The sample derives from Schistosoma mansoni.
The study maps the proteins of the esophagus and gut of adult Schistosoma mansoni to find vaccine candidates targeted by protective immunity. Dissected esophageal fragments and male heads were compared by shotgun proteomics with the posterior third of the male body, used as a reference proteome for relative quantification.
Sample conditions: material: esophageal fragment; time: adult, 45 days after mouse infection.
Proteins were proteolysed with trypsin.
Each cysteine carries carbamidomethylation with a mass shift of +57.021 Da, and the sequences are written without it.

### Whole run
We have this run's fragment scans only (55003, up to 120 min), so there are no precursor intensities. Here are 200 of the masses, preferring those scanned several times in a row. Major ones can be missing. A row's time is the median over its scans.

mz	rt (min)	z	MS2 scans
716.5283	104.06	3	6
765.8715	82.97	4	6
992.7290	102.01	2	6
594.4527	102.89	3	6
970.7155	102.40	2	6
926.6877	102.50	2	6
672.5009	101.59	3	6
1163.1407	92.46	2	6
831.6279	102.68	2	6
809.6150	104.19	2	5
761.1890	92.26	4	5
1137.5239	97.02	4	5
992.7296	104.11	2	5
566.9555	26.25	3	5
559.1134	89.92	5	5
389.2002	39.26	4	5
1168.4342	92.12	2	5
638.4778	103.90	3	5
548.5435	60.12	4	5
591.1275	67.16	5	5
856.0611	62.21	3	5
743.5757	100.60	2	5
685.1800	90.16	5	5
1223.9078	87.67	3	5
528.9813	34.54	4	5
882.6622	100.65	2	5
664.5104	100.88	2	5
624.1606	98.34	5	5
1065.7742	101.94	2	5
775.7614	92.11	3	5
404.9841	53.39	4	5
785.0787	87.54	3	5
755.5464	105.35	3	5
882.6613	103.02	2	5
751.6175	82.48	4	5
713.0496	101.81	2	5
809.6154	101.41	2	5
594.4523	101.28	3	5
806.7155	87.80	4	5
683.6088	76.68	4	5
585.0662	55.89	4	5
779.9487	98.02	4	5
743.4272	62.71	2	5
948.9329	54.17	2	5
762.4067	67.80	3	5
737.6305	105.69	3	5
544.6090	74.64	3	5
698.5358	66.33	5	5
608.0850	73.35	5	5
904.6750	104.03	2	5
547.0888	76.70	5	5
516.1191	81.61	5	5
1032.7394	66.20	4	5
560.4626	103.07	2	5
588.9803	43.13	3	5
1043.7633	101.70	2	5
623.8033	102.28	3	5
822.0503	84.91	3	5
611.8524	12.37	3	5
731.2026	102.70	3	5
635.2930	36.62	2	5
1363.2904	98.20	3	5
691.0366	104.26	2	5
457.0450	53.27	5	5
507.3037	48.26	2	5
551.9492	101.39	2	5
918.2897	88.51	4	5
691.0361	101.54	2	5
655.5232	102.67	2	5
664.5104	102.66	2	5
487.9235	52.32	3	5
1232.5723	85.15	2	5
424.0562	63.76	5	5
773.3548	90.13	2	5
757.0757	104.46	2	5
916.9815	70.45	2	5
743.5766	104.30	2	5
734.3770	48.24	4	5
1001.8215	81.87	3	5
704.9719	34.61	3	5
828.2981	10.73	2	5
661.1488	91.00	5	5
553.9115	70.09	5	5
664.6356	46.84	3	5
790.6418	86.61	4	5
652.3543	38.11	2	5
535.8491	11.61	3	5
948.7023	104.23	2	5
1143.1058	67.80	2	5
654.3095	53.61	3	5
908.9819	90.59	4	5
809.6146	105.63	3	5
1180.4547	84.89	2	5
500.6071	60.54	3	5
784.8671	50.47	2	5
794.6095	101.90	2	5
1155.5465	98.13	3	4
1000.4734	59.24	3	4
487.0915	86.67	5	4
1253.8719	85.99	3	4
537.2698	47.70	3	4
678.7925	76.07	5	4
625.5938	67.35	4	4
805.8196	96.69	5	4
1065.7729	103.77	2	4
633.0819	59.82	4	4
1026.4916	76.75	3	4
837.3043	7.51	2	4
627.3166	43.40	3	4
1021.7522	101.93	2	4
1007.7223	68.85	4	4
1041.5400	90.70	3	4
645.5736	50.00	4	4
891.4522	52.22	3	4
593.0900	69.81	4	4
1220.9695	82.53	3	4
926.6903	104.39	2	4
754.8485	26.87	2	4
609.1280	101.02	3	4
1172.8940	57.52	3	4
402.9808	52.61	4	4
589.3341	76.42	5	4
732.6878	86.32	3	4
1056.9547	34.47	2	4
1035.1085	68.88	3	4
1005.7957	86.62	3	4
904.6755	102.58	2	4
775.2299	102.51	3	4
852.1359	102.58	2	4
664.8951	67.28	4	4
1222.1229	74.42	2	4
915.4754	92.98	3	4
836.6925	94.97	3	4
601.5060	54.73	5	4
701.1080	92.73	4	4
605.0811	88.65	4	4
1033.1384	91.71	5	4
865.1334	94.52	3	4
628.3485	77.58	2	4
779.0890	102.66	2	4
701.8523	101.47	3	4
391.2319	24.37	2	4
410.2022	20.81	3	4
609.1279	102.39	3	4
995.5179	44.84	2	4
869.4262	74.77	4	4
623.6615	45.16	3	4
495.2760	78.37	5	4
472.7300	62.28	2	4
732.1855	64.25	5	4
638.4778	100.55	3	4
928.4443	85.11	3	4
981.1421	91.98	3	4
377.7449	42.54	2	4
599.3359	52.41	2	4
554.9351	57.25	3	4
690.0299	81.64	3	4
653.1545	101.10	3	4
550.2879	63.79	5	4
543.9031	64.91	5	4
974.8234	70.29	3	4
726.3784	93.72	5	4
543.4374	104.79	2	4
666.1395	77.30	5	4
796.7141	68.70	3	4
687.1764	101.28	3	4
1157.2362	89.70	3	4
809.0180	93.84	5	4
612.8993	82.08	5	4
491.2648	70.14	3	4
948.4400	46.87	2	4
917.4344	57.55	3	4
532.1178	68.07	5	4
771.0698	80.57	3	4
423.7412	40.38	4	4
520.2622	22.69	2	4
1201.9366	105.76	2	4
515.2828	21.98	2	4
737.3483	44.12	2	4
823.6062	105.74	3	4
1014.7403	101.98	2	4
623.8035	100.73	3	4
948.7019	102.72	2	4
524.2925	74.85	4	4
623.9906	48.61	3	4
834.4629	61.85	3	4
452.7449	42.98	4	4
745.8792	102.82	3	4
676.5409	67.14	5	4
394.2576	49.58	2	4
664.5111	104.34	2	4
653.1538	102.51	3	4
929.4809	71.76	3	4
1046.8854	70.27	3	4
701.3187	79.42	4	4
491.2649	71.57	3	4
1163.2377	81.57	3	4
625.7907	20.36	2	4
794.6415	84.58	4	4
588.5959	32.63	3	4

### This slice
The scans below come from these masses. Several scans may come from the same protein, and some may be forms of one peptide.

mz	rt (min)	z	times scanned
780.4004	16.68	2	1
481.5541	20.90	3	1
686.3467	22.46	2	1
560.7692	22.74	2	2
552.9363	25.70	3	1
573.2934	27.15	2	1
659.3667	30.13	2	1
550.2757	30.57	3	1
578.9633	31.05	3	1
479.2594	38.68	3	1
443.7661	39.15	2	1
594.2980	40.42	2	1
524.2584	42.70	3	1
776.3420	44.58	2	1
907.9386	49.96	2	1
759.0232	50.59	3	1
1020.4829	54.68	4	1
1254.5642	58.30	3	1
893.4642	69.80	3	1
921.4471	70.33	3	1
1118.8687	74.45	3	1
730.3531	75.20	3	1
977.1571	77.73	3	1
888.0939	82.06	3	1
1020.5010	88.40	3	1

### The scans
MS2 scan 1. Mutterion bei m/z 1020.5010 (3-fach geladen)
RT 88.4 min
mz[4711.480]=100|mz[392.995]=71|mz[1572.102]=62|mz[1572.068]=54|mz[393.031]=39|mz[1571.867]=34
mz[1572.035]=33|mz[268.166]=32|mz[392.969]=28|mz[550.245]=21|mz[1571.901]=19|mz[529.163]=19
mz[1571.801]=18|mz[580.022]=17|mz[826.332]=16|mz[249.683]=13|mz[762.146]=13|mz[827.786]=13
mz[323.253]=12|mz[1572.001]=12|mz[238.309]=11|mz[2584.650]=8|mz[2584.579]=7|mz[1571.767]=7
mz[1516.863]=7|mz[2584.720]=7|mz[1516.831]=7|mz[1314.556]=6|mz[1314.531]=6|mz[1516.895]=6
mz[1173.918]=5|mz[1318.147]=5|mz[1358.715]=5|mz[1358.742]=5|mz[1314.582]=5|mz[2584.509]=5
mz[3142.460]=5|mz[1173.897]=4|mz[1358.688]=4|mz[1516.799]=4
Rank 1: no reliable match

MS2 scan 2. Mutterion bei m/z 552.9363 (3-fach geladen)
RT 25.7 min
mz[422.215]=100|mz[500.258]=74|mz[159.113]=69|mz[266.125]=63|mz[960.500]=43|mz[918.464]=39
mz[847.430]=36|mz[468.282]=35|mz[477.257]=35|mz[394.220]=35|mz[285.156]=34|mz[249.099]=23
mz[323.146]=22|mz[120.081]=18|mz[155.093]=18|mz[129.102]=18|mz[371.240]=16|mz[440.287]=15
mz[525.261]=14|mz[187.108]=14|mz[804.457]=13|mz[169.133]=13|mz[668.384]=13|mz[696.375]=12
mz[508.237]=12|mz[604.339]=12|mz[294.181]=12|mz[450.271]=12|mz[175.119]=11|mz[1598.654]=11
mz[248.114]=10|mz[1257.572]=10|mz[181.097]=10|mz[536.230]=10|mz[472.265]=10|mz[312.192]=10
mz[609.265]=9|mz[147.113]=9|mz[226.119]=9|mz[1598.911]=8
Rank 1: SVNVSDHANESTQLR [very likely]
From: Putative spfh domain / Band 7 family protein (G4V8L7)
Ion assignments: 175.119 y1, 604.339 y5, 847.430 y7, 918.464 y8, 1257.572 y11, 187.108 b2, 159.113 a2, 323.146 int HAN

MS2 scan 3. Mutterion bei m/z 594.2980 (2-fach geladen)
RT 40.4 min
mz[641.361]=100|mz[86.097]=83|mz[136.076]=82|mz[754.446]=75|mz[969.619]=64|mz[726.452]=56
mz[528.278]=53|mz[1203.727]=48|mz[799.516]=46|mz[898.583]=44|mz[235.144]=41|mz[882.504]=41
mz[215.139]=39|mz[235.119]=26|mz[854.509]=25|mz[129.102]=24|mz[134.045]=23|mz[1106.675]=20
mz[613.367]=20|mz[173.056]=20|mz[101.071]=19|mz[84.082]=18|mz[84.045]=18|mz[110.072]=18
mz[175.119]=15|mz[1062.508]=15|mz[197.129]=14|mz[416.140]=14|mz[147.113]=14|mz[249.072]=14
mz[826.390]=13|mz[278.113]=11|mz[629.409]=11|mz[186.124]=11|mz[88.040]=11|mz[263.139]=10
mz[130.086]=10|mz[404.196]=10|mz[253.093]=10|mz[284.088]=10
Rank 1: RIEEIIQGDD [near certain]
From: Trafficking protein particle complex subunit (G4VMI7)
Ion assignments: 134.045 y1, 249.072 y2, 528.278 b4, 641.361 b5, 754.446 b6, 882.504 b7, 416.140 y4-H2O, 613.367 a5, 726.452 a6, 854.509 a7, 84.045 imm(E-H2O), 86.097 imm(L/I), 88.040 imm(D), 101.071 imm(Q)

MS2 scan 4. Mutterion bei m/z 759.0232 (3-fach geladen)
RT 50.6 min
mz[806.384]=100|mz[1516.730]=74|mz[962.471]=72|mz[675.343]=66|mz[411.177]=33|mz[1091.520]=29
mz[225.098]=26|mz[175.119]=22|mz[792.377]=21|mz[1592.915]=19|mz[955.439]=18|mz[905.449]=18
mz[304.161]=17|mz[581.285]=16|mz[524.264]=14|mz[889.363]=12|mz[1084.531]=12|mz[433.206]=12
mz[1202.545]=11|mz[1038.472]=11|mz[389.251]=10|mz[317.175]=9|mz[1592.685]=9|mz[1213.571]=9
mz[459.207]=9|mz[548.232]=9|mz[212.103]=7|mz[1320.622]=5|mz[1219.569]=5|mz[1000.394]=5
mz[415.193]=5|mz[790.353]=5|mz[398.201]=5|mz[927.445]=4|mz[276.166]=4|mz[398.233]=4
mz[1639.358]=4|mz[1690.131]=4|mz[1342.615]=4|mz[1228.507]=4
Rank 1: SHWLGPNYTQEGVMGNDITR [near certain]
From: AMP deaminase (A0A5K4F3M5)
Ion assignments: 175.119 y1, 276.166 y2, 389.251 y3, 675.343 y6, 806.384 y7, 905.449 y8, 962.471 y9, 1091.520 y10, 1219.569 y11, 1320.622 y12, 225.098 b2, 411.177 b3, 524.264 b4, 581.285 b5, 792.377 b7, 955.439 b8, 1202.545 y11-NH3, 1038.472 b9-H2O, 927.445 a8, 212.103 int PN

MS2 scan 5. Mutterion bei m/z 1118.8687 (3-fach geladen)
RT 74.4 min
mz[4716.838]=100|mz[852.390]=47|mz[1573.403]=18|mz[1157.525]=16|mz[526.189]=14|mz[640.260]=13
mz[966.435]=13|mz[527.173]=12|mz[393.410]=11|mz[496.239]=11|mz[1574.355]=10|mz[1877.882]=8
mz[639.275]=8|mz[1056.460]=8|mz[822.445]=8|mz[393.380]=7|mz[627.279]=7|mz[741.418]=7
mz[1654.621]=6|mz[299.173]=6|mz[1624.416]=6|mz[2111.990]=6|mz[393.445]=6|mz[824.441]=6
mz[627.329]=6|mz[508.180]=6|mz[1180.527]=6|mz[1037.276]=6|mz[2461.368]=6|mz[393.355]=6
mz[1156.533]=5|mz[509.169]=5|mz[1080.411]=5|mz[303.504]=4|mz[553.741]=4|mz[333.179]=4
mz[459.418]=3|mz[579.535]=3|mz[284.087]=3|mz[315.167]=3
Rank 1: LANLTAVAAAESCFNNANLDLDVNPQMYEGK at M+1 [toss-up]
From: Signal recognition particle subunit SRP72 (SRP72, P49965), if the peptide is right
Ion assignments: 333.179 y3, 496.239 y4, 627.279 y5, 852.390 y7, 966.435 y8, 1180.527 y10, 299.173 b3, 315.167 y3-H2O

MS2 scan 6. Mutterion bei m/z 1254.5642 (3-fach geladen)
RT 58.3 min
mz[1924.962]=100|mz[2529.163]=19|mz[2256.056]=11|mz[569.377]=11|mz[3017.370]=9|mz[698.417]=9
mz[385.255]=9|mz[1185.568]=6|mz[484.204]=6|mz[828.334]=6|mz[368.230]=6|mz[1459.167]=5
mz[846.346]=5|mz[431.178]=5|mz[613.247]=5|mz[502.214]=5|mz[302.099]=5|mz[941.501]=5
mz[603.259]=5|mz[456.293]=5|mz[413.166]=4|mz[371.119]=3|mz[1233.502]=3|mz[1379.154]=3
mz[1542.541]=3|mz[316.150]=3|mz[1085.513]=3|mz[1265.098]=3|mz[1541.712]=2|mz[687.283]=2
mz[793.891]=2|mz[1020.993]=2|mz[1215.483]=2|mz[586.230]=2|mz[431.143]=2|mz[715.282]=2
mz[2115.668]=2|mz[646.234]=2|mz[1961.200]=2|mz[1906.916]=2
Rank 1: SLDDAENTCNLCLSEDPELTEEERNEELAPIR [very likely]
From: Signal recognition particle subunit SRP72 (SRP72, P49965)
Ion assignments: 385.255 y3, 456.293 y4, 569.377 y5, 698.417 y6, 941.501 y8, 1924.962 y16, 2256.056 y19, 2529.163 y21, 1265.098 y21(2+), 3017.370 y25, 316.150 b3, 431.178 b4, 502.214 b5, 846.346 b8, 1233.502 b11, 368.230 y3-NH3, 413.166 b4-H2O, 484.204 b5-H2O, 613.247 b6-H2O, 828.334 b8-H2O, 1215.483 b11-H2O, 302.099 int DDA, 431.143 int DDAE

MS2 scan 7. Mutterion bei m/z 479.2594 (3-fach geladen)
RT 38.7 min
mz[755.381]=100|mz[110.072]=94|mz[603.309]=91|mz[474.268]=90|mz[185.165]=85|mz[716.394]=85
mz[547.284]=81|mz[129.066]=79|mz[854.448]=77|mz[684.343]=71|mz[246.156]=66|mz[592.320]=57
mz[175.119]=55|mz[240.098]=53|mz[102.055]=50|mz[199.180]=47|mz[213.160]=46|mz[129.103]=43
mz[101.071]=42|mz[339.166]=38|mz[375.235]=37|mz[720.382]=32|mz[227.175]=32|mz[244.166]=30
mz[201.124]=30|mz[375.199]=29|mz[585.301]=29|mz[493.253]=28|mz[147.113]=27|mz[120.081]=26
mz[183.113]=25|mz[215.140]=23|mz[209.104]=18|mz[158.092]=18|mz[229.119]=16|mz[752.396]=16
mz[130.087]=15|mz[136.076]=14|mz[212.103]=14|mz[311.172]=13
Rank 1: GALHNVQLEVEAR [near certain]
From: Trafficking protein particle complex subunit (G4VMI7)
Ion assignments: 175.119 y1, 246.156 y2, 375.199 y3, 474.268 y4, 603.309 y5, 716.394 y6, 129.066 b2, 493.253 b5, 592.320 b6, 720.382 b7, 158.092 y1-NH3, 585.301 y5-H2O, 101.071 a2, 201.124 int EV-CO, 229.119 int EV, 102.055 imm(E), 110.072 imm(H)

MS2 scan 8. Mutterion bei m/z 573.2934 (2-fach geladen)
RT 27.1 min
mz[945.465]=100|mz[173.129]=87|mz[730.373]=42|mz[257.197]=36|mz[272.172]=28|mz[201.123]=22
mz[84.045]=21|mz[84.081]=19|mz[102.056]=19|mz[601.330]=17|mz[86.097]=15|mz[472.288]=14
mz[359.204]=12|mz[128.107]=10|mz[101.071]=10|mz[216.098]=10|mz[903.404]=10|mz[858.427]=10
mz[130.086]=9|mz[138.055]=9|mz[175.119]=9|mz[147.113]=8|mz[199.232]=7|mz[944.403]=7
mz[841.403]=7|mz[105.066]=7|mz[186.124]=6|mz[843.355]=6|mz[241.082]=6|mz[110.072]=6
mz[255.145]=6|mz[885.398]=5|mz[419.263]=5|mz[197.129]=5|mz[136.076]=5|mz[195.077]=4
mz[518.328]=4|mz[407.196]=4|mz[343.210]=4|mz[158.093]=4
Rank 1: TVSQEELSPR [near certain]
From: Signal recognition particle subunit SRP72 (SRP72, P49965)
Ion assignments: 175.119 y1, 272.172 y2, 359.204 y3, 472.288 y4, 601.330 y5, 730.373 y6, 858.427 y7, 945.465 y8, 201.123 b2, 158.093 y1-NH3, 255.145 y2-NH3, 841.403 y7-NH3, 173.129 a2, 216.098 int SQ, 84.045 imm(E-H2O), 86.097 imm(L/I), 101.071 imm(Q), 102.056 imm(E)

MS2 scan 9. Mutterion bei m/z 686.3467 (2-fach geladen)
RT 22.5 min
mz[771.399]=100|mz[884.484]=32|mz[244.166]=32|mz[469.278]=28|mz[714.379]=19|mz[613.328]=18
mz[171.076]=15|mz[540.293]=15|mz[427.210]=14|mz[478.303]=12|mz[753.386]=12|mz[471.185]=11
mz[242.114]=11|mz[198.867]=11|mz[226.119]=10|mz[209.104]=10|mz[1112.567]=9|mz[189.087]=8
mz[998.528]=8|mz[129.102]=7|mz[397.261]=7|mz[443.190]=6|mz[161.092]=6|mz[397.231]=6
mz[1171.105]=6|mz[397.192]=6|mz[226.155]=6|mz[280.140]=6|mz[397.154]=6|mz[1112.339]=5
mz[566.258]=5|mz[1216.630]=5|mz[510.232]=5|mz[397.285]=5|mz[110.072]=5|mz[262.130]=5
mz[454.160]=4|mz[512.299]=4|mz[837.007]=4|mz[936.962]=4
Rank 1: TSANNLGTGSPQPK [near certain]
From: Signal recognition particle subunit SRP72 (SRP72, P49965)
Ion assignments: 244.166 y2, 469.278 y4, 613.328 y6, 714.379 y7, 771.399 y8, 884.484 y9, 998.528 y10, 1112.567 y11, 189.087 b2, 129.102 y1-H2O, 226.155 y2-H2O, 753.386 y8-H2O, 171.076 b2-H2O, 242.114 b3-H2O, 471.185 b5-NH3, 161.092 a2, 226.119 int PQ

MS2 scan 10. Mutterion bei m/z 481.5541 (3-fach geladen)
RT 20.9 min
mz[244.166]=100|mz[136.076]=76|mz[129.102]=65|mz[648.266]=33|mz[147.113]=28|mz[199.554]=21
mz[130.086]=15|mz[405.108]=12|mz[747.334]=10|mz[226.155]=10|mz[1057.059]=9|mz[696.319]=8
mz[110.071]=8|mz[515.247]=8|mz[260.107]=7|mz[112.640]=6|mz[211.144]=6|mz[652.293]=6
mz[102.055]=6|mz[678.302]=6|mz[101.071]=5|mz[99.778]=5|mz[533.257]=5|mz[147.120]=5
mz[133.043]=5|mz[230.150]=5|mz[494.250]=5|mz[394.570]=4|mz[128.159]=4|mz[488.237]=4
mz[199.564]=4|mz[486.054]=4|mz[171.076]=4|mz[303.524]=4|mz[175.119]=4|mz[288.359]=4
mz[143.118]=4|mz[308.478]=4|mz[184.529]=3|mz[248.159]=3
Rank 1: TKSDTYVCEDPK [near certain]
From: AMP deaminase (A0A5K4F3M5)
Ion assignments: 147.113 y1, 244.166 y2, 488.237 y4, 648.266 y5, 747.334 y6, 230.150 b2, 533.257 b5, 696.319 b6, 129.102 y1-H2O, 130.086 y1-NH3, 226.155 y2-H2O, 515.247 b5-H2O, 260.107 int VC, 405.108 int CED, 102.055 imm(E), 133.043 imm(C(cam)), 136.076 imm(Y)

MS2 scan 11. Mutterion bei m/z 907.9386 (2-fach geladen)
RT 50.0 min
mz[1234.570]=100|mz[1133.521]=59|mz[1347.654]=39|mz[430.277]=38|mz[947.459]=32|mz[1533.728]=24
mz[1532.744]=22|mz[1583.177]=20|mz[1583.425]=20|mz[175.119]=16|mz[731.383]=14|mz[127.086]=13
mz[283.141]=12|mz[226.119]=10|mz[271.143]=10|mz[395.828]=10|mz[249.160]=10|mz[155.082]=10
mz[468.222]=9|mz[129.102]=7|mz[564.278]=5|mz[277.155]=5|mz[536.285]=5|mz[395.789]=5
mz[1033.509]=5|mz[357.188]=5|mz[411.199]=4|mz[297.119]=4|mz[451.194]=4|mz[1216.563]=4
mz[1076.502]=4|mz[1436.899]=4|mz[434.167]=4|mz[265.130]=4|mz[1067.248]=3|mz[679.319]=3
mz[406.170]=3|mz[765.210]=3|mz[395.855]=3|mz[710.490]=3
Rank 1: GPQGQITGESEWDAAIR [near certain]
From: Signal recognition particle subunit SRP72 (SRP72, P49965)
Ion assignments: 175.119 y1, 430.277 y4, 731.383 y6, 947.459 y8, 1076.502 y9, 1133.521 y10, 1234.570 y11, 1347.654 y12, 1532.744 y14, 155.082 b2, 283.141 b3, 468.222 b5, 1216.563 y11-H2O, 265.130 b3-H2O, 451.194 b5-NH3, 564.278 b6-NH3, 127.086 a2, 226.119 int PQ, 411.199 int PQGQ

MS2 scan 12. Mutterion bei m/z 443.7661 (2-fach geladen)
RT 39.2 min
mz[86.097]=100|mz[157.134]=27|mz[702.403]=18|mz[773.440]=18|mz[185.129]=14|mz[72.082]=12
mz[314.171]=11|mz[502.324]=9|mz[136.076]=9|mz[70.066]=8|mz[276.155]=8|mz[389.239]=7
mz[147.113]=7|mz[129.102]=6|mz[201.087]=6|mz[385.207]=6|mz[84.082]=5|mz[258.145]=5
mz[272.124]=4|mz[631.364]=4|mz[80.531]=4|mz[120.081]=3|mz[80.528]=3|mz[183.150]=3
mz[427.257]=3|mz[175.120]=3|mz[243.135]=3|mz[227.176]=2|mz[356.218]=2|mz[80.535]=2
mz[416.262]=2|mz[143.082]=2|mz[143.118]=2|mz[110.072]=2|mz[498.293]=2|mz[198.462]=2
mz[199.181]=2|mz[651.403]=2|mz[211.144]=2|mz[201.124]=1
Rank 1: LAAELLEK [near certain]
From: Signal recognition particle subunit SRP72 (SRP72, P49965)
Ion assignments: 147.113 y1, 276.155 y2, 389.239 y3, 502.324 y4, 631.364 y5, 702.403 y6, 773.440 y7, 185.129 b2, 385.207 b4, 498.293 b5, 129.102 y1-H2O, 258.145 y2-H2O, 157.134 a2, 143.082 int AA, 199.181 int LL-CO, 201.087 int AE, 227.176 int LL, 243.135 int EL, 272.124 int AAE, 314.171 int AEL, 356.218 int ELL, 427.257 int AELL, 84.082 imm(K-NH3), 86.097 imm(L/I)

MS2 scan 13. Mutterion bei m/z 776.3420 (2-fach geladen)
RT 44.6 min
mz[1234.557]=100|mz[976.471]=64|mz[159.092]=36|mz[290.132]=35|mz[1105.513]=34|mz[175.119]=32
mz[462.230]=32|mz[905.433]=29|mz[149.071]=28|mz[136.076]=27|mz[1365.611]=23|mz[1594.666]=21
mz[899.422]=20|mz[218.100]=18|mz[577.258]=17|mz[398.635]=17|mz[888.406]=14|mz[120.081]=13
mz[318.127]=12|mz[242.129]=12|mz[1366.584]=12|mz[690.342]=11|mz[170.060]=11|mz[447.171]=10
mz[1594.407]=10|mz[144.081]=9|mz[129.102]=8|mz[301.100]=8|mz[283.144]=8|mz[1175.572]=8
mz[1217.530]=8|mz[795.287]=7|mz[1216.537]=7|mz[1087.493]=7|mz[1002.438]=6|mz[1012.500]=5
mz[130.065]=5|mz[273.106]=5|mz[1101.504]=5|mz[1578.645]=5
Rank 1: WMEEAQSLDTADR [near certain]
From: N-terminal acetlytransferase-related (G4VJK0)
Ion assignments: 175.119 y1, 462.230 y4, 577.258 y5, 690.342 y6, 905.433 y8, 976.471 y9, 1105.513 y10, 1234.557 y11, 318.127 b2, 447.171 b3, 888.406 y8-NH3, 1087.493 y10-H2O, 1216.537 y11-H2O, 1217.530 y11-NH3, 290.132 a2, 159.092 imm(W)

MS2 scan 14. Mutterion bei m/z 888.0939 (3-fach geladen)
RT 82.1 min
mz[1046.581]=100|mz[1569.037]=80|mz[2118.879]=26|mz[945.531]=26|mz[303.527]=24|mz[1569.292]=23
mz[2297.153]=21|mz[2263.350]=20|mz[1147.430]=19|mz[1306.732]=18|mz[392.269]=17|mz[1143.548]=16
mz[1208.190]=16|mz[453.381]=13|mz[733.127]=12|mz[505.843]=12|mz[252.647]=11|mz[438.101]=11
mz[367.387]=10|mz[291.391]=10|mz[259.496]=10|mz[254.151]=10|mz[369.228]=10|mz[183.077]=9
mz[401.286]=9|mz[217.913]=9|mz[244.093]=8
Rank 1: SACNEYFPMANAFLTTSQIDILR [toss-up]
From: N-terminal acetlytransferase-related (G4VJK0), if the peptide is right
Ion assignments: 401.286 y3, 945.531 y8, 1046.581 y9, 1306.732 y11

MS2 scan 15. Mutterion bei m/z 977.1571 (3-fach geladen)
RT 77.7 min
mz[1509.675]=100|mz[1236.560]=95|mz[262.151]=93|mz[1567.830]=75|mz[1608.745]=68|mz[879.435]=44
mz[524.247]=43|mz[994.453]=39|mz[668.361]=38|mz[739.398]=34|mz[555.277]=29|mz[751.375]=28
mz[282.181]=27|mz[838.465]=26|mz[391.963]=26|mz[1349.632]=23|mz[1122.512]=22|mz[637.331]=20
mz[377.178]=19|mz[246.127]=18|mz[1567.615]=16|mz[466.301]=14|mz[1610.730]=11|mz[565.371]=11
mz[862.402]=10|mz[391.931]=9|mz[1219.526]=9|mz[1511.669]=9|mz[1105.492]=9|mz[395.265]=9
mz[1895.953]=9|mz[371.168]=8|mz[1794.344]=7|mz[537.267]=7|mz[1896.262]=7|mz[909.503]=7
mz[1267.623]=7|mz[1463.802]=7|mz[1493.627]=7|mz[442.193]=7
Rank 1: ASDPALLAVAANNIVCINQDQNIFDSR [near certain]
From: Signal recognition particle subunit SRP72 (SRP72, P49965)
Ion assignments: 262.151 y2, 377.178 y3, 524.247 y4, 637.331 y5, 751.375 y6, 879.435 y7, 994.453 y8, 1122.512 y9, 1236.560 y10, 1349.632 y11, 1509.675 y12, 1608.745 y13, 442.193 b5, 555.277 b6, 668.361 b7, 739.398 b8, 838.465 b9, 909.503 b10, 862.402 y7-NH3, 1105.492 y9-NH3, 1219.526 y10-NH3, 537.267 b6-H2O, 282.181 int PAL, 371.168 int AANN, 395.265 int PALL, 466.301 int PALLA, 565.371 int PALLAV

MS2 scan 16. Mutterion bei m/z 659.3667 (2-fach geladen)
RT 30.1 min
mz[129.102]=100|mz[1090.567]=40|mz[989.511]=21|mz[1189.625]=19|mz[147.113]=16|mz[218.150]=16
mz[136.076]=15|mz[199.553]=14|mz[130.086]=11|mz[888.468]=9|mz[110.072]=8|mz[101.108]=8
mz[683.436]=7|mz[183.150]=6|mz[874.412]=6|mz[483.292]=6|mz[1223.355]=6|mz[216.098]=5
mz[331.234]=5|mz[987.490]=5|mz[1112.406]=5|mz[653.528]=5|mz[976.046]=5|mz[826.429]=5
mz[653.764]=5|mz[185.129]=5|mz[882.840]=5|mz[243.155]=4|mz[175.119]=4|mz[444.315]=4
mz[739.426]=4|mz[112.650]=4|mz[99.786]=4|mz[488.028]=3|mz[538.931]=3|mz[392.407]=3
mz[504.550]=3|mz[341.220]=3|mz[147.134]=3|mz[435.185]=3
Rank 1: KVTTEEGELLAK [near certain]
From: Rab6, putative (A0A3Q0KRS3)
Ion assignments: 147.113 y1, 218.150 y2, 331.234 y3, 444.315 y4, 888.468 y8, 989.511 y9, 1090.567 y10, 1189.625 y11, 874.412 b8, 987.490 b9, 129.102 y1-H2O, 130.086 y1-NH3, 101.108 a1

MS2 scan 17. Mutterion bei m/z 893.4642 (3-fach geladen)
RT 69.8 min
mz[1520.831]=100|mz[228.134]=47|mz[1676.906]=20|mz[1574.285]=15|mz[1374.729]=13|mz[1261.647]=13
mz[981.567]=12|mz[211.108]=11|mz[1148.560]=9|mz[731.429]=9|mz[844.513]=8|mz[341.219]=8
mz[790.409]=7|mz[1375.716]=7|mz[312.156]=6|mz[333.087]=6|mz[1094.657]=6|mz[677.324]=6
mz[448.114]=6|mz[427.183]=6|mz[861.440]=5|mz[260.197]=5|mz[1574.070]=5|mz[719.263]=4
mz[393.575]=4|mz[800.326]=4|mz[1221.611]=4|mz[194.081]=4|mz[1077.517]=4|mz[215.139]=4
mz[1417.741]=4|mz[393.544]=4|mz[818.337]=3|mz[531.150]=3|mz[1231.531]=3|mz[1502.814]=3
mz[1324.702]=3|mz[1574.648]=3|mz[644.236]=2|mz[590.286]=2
Rank 1: VQICGDDTLGVPVDDLHLASEALIK [very likely]
From: AMP deaminase (A0A5K4F3M5)
Ion assignments: 260.197 y2, 731.429 y7, 844.513 y8, 981.567 y9, 1094.657 y10, 1324.702 y12, 1520.831 y14, 1676.906 y16, 228.134 b2, 341.219 b3, 1502.814 y14-H2O, 211.108 b2-NH3, 215.139 int TL, 312.156 int PVD, 333.087 int CGD, 427.183 int PVDD, 448.114 int CGDD, 677.324 int PVDDLH

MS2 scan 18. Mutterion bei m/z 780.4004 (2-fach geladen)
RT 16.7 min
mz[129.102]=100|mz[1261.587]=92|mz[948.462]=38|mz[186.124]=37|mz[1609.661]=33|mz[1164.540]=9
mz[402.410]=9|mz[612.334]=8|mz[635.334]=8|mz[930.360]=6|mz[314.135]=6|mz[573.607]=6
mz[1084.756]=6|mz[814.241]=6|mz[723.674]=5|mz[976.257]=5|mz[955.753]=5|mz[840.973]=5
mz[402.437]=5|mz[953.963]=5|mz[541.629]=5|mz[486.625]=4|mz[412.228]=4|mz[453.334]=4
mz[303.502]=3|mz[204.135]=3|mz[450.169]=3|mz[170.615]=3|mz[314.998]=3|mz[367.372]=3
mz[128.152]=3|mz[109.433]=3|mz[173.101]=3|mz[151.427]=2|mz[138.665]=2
Rank 1: LGKPSEPTDTSDKGK [very likely]
From: Signal recognition particle subunit SRP72 (SRP72, P49965)
Ion assignments: 204.135 y2, 635.334 y6, 948.462 y9, 1164.540 y11, 1261.587 y12, 612.334 b6, 129.102 y1-H2O, 186.124 y2-H2O, 314.135 int PSE

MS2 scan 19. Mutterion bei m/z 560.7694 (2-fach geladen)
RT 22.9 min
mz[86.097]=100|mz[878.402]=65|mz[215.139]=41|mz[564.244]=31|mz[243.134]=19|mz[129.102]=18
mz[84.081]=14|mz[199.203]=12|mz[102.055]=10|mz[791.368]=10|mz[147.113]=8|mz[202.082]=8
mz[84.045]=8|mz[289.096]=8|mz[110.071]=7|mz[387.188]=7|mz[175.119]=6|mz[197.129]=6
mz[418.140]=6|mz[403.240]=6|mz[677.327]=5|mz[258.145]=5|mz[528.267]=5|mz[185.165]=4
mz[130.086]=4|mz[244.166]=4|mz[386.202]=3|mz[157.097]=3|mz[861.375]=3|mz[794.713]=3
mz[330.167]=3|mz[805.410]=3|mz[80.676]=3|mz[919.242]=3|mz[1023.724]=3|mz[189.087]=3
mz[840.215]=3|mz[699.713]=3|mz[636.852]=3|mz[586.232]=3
Rank 1: LESNICQEK [near certain]
From: Signal recognition particle subunit SRP72 (SRP72, P49965)
Ion assignments: 147.113 y1, 564.244 y4, 677.327 y5, 791.368 y6, 878.402 y7, 243.134 b2, 330.167 b3, 129.102 y1-H2O, 130.086 y1-NH3, 258.145 y2-H2O, 386.202 y3-H2O, 387.188 y3-NH3, 861.375 y7-NH3, 215.139 a2, 202.082 int SN, 289.096 int CQ, 418.140 int CQE, 84.045 imm(E-H2O), 84.081 imm(K-NH3), 86.097 imm(L/I), 102.055 imm(E)

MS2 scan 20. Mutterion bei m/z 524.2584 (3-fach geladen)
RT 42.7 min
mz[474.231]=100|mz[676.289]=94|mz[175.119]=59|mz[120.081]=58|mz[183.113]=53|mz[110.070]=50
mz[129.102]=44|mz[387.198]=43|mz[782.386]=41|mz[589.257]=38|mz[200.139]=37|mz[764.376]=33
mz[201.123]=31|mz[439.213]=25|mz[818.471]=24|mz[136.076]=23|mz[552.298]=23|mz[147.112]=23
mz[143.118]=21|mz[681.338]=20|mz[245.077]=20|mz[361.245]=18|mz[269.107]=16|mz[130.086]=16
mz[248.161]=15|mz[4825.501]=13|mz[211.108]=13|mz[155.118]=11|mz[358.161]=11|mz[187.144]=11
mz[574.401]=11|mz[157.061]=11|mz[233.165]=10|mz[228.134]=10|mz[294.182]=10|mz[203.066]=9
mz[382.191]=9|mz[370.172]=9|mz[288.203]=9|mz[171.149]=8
Rank 1: GIMHIETLSDSPDR [near certain]
From: AMP deaminase (A0A5K4F3M5)
Ion assignments: 175.119 y1, 387.198 y3, 474.231 y4, 589.257 y5, 676.289 y6, 439.213 b4, 552.298 b5, 681.338 b6, 782.386 b7, 370.172 y3-NH3, 764.376 b7-H2O, 143.118 a2, 183.113 int LS-H2O, 201.123 int LS, 203.066 int SD, 269.107 int MH, 382.191 int IMH, 110.070 imm(H)

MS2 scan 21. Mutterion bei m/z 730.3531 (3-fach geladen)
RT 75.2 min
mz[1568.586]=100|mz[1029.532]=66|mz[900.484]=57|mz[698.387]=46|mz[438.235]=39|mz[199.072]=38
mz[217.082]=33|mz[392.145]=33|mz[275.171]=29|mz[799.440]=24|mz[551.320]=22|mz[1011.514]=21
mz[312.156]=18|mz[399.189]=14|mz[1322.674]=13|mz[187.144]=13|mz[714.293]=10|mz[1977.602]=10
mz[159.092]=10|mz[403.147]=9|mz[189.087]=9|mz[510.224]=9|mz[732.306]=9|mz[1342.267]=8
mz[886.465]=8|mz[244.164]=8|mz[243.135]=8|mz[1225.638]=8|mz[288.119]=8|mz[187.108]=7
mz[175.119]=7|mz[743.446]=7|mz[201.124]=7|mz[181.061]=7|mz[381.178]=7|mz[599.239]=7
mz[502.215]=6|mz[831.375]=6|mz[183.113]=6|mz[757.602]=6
Rank 1: ESLSEADVDTLETTFLYGAK [near certain]
From: Signal recognition particle subunit SRP72 (SRP72, P49965)
Ion assignments: 275.171 y3, 438.235 y4, 551.320 y5, 698.387 y6, 799.440 y7, 900.484 y8, 1029.532 y9, 217.082 b2, 732.306 b7, 831.375 b8, 201.124 y2-NH3, 1011.514 y9-H2O, 1225.638 y11-H2O, 199.072 b2-H2O, 312.156 b3-H2O, 399.189 b4-H2O, 714.293 b7-H2O, 189.087 a2, 243.135 int LE, 288.119 int SEA, 403.147 int SEAD

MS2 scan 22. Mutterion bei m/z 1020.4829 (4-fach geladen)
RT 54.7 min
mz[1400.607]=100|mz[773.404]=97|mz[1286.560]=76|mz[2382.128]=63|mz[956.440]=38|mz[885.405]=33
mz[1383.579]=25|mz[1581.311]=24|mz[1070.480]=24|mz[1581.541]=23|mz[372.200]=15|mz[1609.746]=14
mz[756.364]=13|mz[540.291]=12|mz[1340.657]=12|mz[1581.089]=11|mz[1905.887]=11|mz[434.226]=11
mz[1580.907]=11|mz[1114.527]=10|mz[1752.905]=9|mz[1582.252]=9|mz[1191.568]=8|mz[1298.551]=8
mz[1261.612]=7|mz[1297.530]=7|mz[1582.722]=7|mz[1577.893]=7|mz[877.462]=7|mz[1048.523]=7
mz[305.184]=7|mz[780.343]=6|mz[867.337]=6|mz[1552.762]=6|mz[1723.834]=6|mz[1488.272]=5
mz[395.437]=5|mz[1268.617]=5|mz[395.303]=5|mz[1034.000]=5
Rank 1: SRQPASEEANTDNPSIGDNDLDANLLARPEDPLEEASK [very likely]
From: N-terminal acetlytransferase-related (G4VJK0)
Ion assignments: 305.184 y3, 434.226 y4, 773.404 y7, 1114.527 y10, 1752.905 y16, 1048.523 y19(2+), 2382.128 y22, 1191.568 y22(2+), 372.200 b3, 540.291 b5, 756.364 b7, 885.405 b8, 956.440 b9, 1070.480 b10, 1286.560 b12, 1400.607 b13, 1383.579 b13-NH3

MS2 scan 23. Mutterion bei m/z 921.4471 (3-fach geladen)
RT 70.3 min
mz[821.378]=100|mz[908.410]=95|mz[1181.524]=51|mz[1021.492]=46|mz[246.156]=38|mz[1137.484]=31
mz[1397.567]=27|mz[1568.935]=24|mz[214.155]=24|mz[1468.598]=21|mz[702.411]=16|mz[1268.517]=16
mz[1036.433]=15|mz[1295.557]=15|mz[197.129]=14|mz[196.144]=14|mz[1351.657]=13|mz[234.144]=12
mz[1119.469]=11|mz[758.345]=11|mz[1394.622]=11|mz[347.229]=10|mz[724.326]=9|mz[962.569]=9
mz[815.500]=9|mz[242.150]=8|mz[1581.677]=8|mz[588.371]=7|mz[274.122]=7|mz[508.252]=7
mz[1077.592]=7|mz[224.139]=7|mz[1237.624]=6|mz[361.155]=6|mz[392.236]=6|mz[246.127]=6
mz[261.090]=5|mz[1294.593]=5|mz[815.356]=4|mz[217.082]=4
Rank 1: QIVDFDDHLNDVNCDFLNLQLSK [very likely]
From: MPN domain-containing protein (A0A5K4F948)
Ion assignments: 234.144 y2, 347.229 y3, 588.371 y5, 702.411 y6, 815.500 y7, 962.569 y8, 1077.592 y9, 1237.624 y10, 1351.657 y11, 242.150 b2, 224.139 b2-H2O, 815.356 b7-H2O, 1295.557 b11-NH3, 1394.622 b12-NH3, 214.155 a2

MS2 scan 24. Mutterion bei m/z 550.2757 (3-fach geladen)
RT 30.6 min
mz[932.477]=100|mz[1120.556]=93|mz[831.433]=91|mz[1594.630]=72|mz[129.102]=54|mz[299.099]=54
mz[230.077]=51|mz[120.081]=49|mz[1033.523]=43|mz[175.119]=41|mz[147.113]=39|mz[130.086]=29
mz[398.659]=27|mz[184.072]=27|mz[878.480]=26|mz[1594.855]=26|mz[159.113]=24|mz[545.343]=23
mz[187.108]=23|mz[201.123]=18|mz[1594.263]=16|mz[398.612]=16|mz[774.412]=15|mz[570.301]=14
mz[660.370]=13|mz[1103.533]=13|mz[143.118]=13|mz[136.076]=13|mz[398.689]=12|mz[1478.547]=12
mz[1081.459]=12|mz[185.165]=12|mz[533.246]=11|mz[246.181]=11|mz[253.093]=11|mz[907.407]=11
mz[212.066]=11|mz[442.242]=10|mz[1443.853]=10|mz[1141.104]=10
Rank 1: NDSVLSTTGNDEIKR [near certain]
From: Putative spfh domain / Band 7 family protein (G4V8L7)
Ion assignments: 175.119 y1, 545.343 y4, 660.370 y5, 774.412 y6, 831.433 y7, 932.477 y8, 1033.523 y9, 1120.556 y10, 230.077 b2, 1103.533 y10-NH3, 212.066 b2-H2O, 299.099 b3-H2O, 159.113 int SV-CO, 187.108 int SV, 201.123 int LS

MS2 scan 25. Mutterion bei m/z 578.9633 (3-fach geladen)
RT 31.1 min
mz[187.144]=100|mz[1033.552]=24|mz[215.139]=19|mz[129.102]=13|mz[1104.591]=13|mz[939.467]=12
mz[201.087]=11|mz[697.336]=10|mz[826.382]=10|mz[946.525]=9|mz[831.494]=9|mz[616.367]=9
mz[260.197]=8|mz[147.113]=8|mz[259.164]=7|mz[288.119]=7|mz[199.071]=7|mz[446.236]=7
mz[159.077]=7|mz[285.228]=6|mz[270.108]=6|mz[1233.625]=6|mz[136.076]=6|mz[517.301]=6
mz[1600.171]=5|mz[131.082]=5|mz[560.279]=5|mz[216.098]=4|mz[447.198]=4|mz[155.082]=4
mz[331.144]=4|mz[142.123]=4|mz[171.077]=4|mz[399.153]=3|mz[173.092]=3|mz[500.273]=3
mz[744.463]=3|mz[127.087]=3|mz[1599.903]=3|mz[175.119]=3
Rank 1: TLESAEASDSKVQELK [near certain]
From: a variant or close relative of Signal recognition particle subunit SRP72 (SRP72, P49965)
Ion assignments: 147.113 y1, 260.197 y2, 517.301 y4, 616.367 y5, 744.463 y6, 831.494 y7, 946.525 y8, 1033.552 y9, 1104.591 y10, 1233.625 y11, 215.139 b2, 129.102 y1-H2O, 500.273 y4-NH3, 187.144 a2, 131.082 int SA-CO, 159.077 int SA, 173.092 int AE-CO, 201.087 int AE, 270.108 int ESA-H2O, 288.119 int ESA
Probably co-isolated: TNSYCAVIEHNPSSR (3+, m/z 578.93): 175.119 y1, 216.098 b2, 446.236 y4, 560.279 y5, 697.336 y6, 826.382 y7, 939.467 y8

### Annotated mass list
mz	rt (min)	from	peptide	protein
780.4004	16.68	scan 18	LGKPSEPTDTSDKGK	SRP72
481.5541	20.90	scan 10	TKSDTYVCEDPK	AMP deaminase (A0A5K4F3M5)
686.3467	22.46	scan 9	TSANNLGTGSPQPK	SRP72
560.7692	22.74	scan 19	LESNICQEK	SRP72
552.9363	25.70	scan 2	SVNVSDHANESTQLR	Putative spfh domain / Band 7 family protein (G4V8L7)
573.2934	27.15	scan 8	TVSQEELSPR	SRP72
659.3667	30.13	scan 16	KVTTEEGELLAK	Rab6, putative (A0A3Q0KRS3)
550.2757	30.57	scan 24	NDSVLSTTGNDEIKR	Putative spfh domain / Band 7 family protein (G4V8L7)
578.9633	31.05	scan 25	TLESAEASDSKVQELK	a variant or close relative of SRP72
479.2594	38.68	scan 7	GALHNVQLEVEAR	Trafficking protein particle complex subunit (G4VMI7)
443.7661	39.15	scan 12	LAAELLEK	SRP72
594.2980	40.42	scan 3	RIEEIIQGDD	Trafficking protein particle complex subunit (G4VMI7)
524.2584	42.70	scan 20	GIMHIETLSDSPDR	AMP deaminase (A0A5K4F3M5)
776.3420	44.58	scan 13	WMEEAQSLDTADR	N-terminal acetlytransferase-related (G4VJK0)
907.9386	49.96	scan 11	GPQGQITGESEWDAAIR	SRP72
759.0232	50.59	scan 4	SHWLGPNYTQEGVMGNDITR	AMP deaminase (A0A5K4F3M5)
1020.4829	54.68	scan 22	SRQPASEEANTDNPSIGDNDLDANLLARPEDPLEEASK	N-terminal acetlytransferase-related (G4VJK0)
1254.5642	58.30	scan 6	SLDDAENTCNLCLSEDPELTEEERNEELAPIR	SRP72
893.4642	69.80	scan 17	VQICGDDTLGVPVDDLHLASEALIK	AMP deaminase (A0A5K4F3M5)
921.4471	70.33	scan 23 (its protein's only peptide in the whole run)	QIVDFDDHLNDVNCDFLNLQLSK	MPN domain-containing protein (A0A5K4F948) (rests on one peptide)
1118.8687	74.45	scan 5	LANLTAVAAAESCFNNANLDLDVNPQMYEGK at M+1 (uncertain)	SRP72, if the peptide is right
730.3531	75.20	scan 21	ESLSEADVDTLETTFLYGAK	SRP72
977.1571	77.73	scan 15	ASDPALLAVAANNIVCINQDQNIFDSR	SRP72
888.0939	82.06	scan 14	SACNEYFPMANAFLTTSQIDILR (uncertain)	N-terminal acetlytransferase-related (G4VJK0), if the peptide is right
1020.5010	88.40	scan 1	unknown	-

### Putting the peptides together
- Scans 2 and 24: 2 peptides of Putative spfh domain / Band 7 family protein (G4V8L7). These scans cover residues 40-54 and 354-368 of its 404 residues.
- Scans 3 and 7: 2 peptides of Trafficking protein particle complex subunit (G4VMI7). These scans cover residues 135-147 and 168-177 of its 177 residues.
- Scans 4, 10, 17 and 20: 4 peptides of AMP deaminase (A0A5K4F3M5). These scans cover residues 231-255, 377-390, 514-525 and 889-908 of its 971 residues.
- Scans 6, 8, 9, 11, 12, 15, 18, 19, 21 and 25: 10 peptides of Signal recognition particle subunit SRP72 (SRP72, P49965) or of its close relatives. Scan 5 may belong here too.
- Scans 13 and 22: 2 peptides of N-terminal acetlytransferase-related (G4VJK0). These scans cover residues 440-452 and 636-673 of its 950 residues. Scan 14 may belong here too.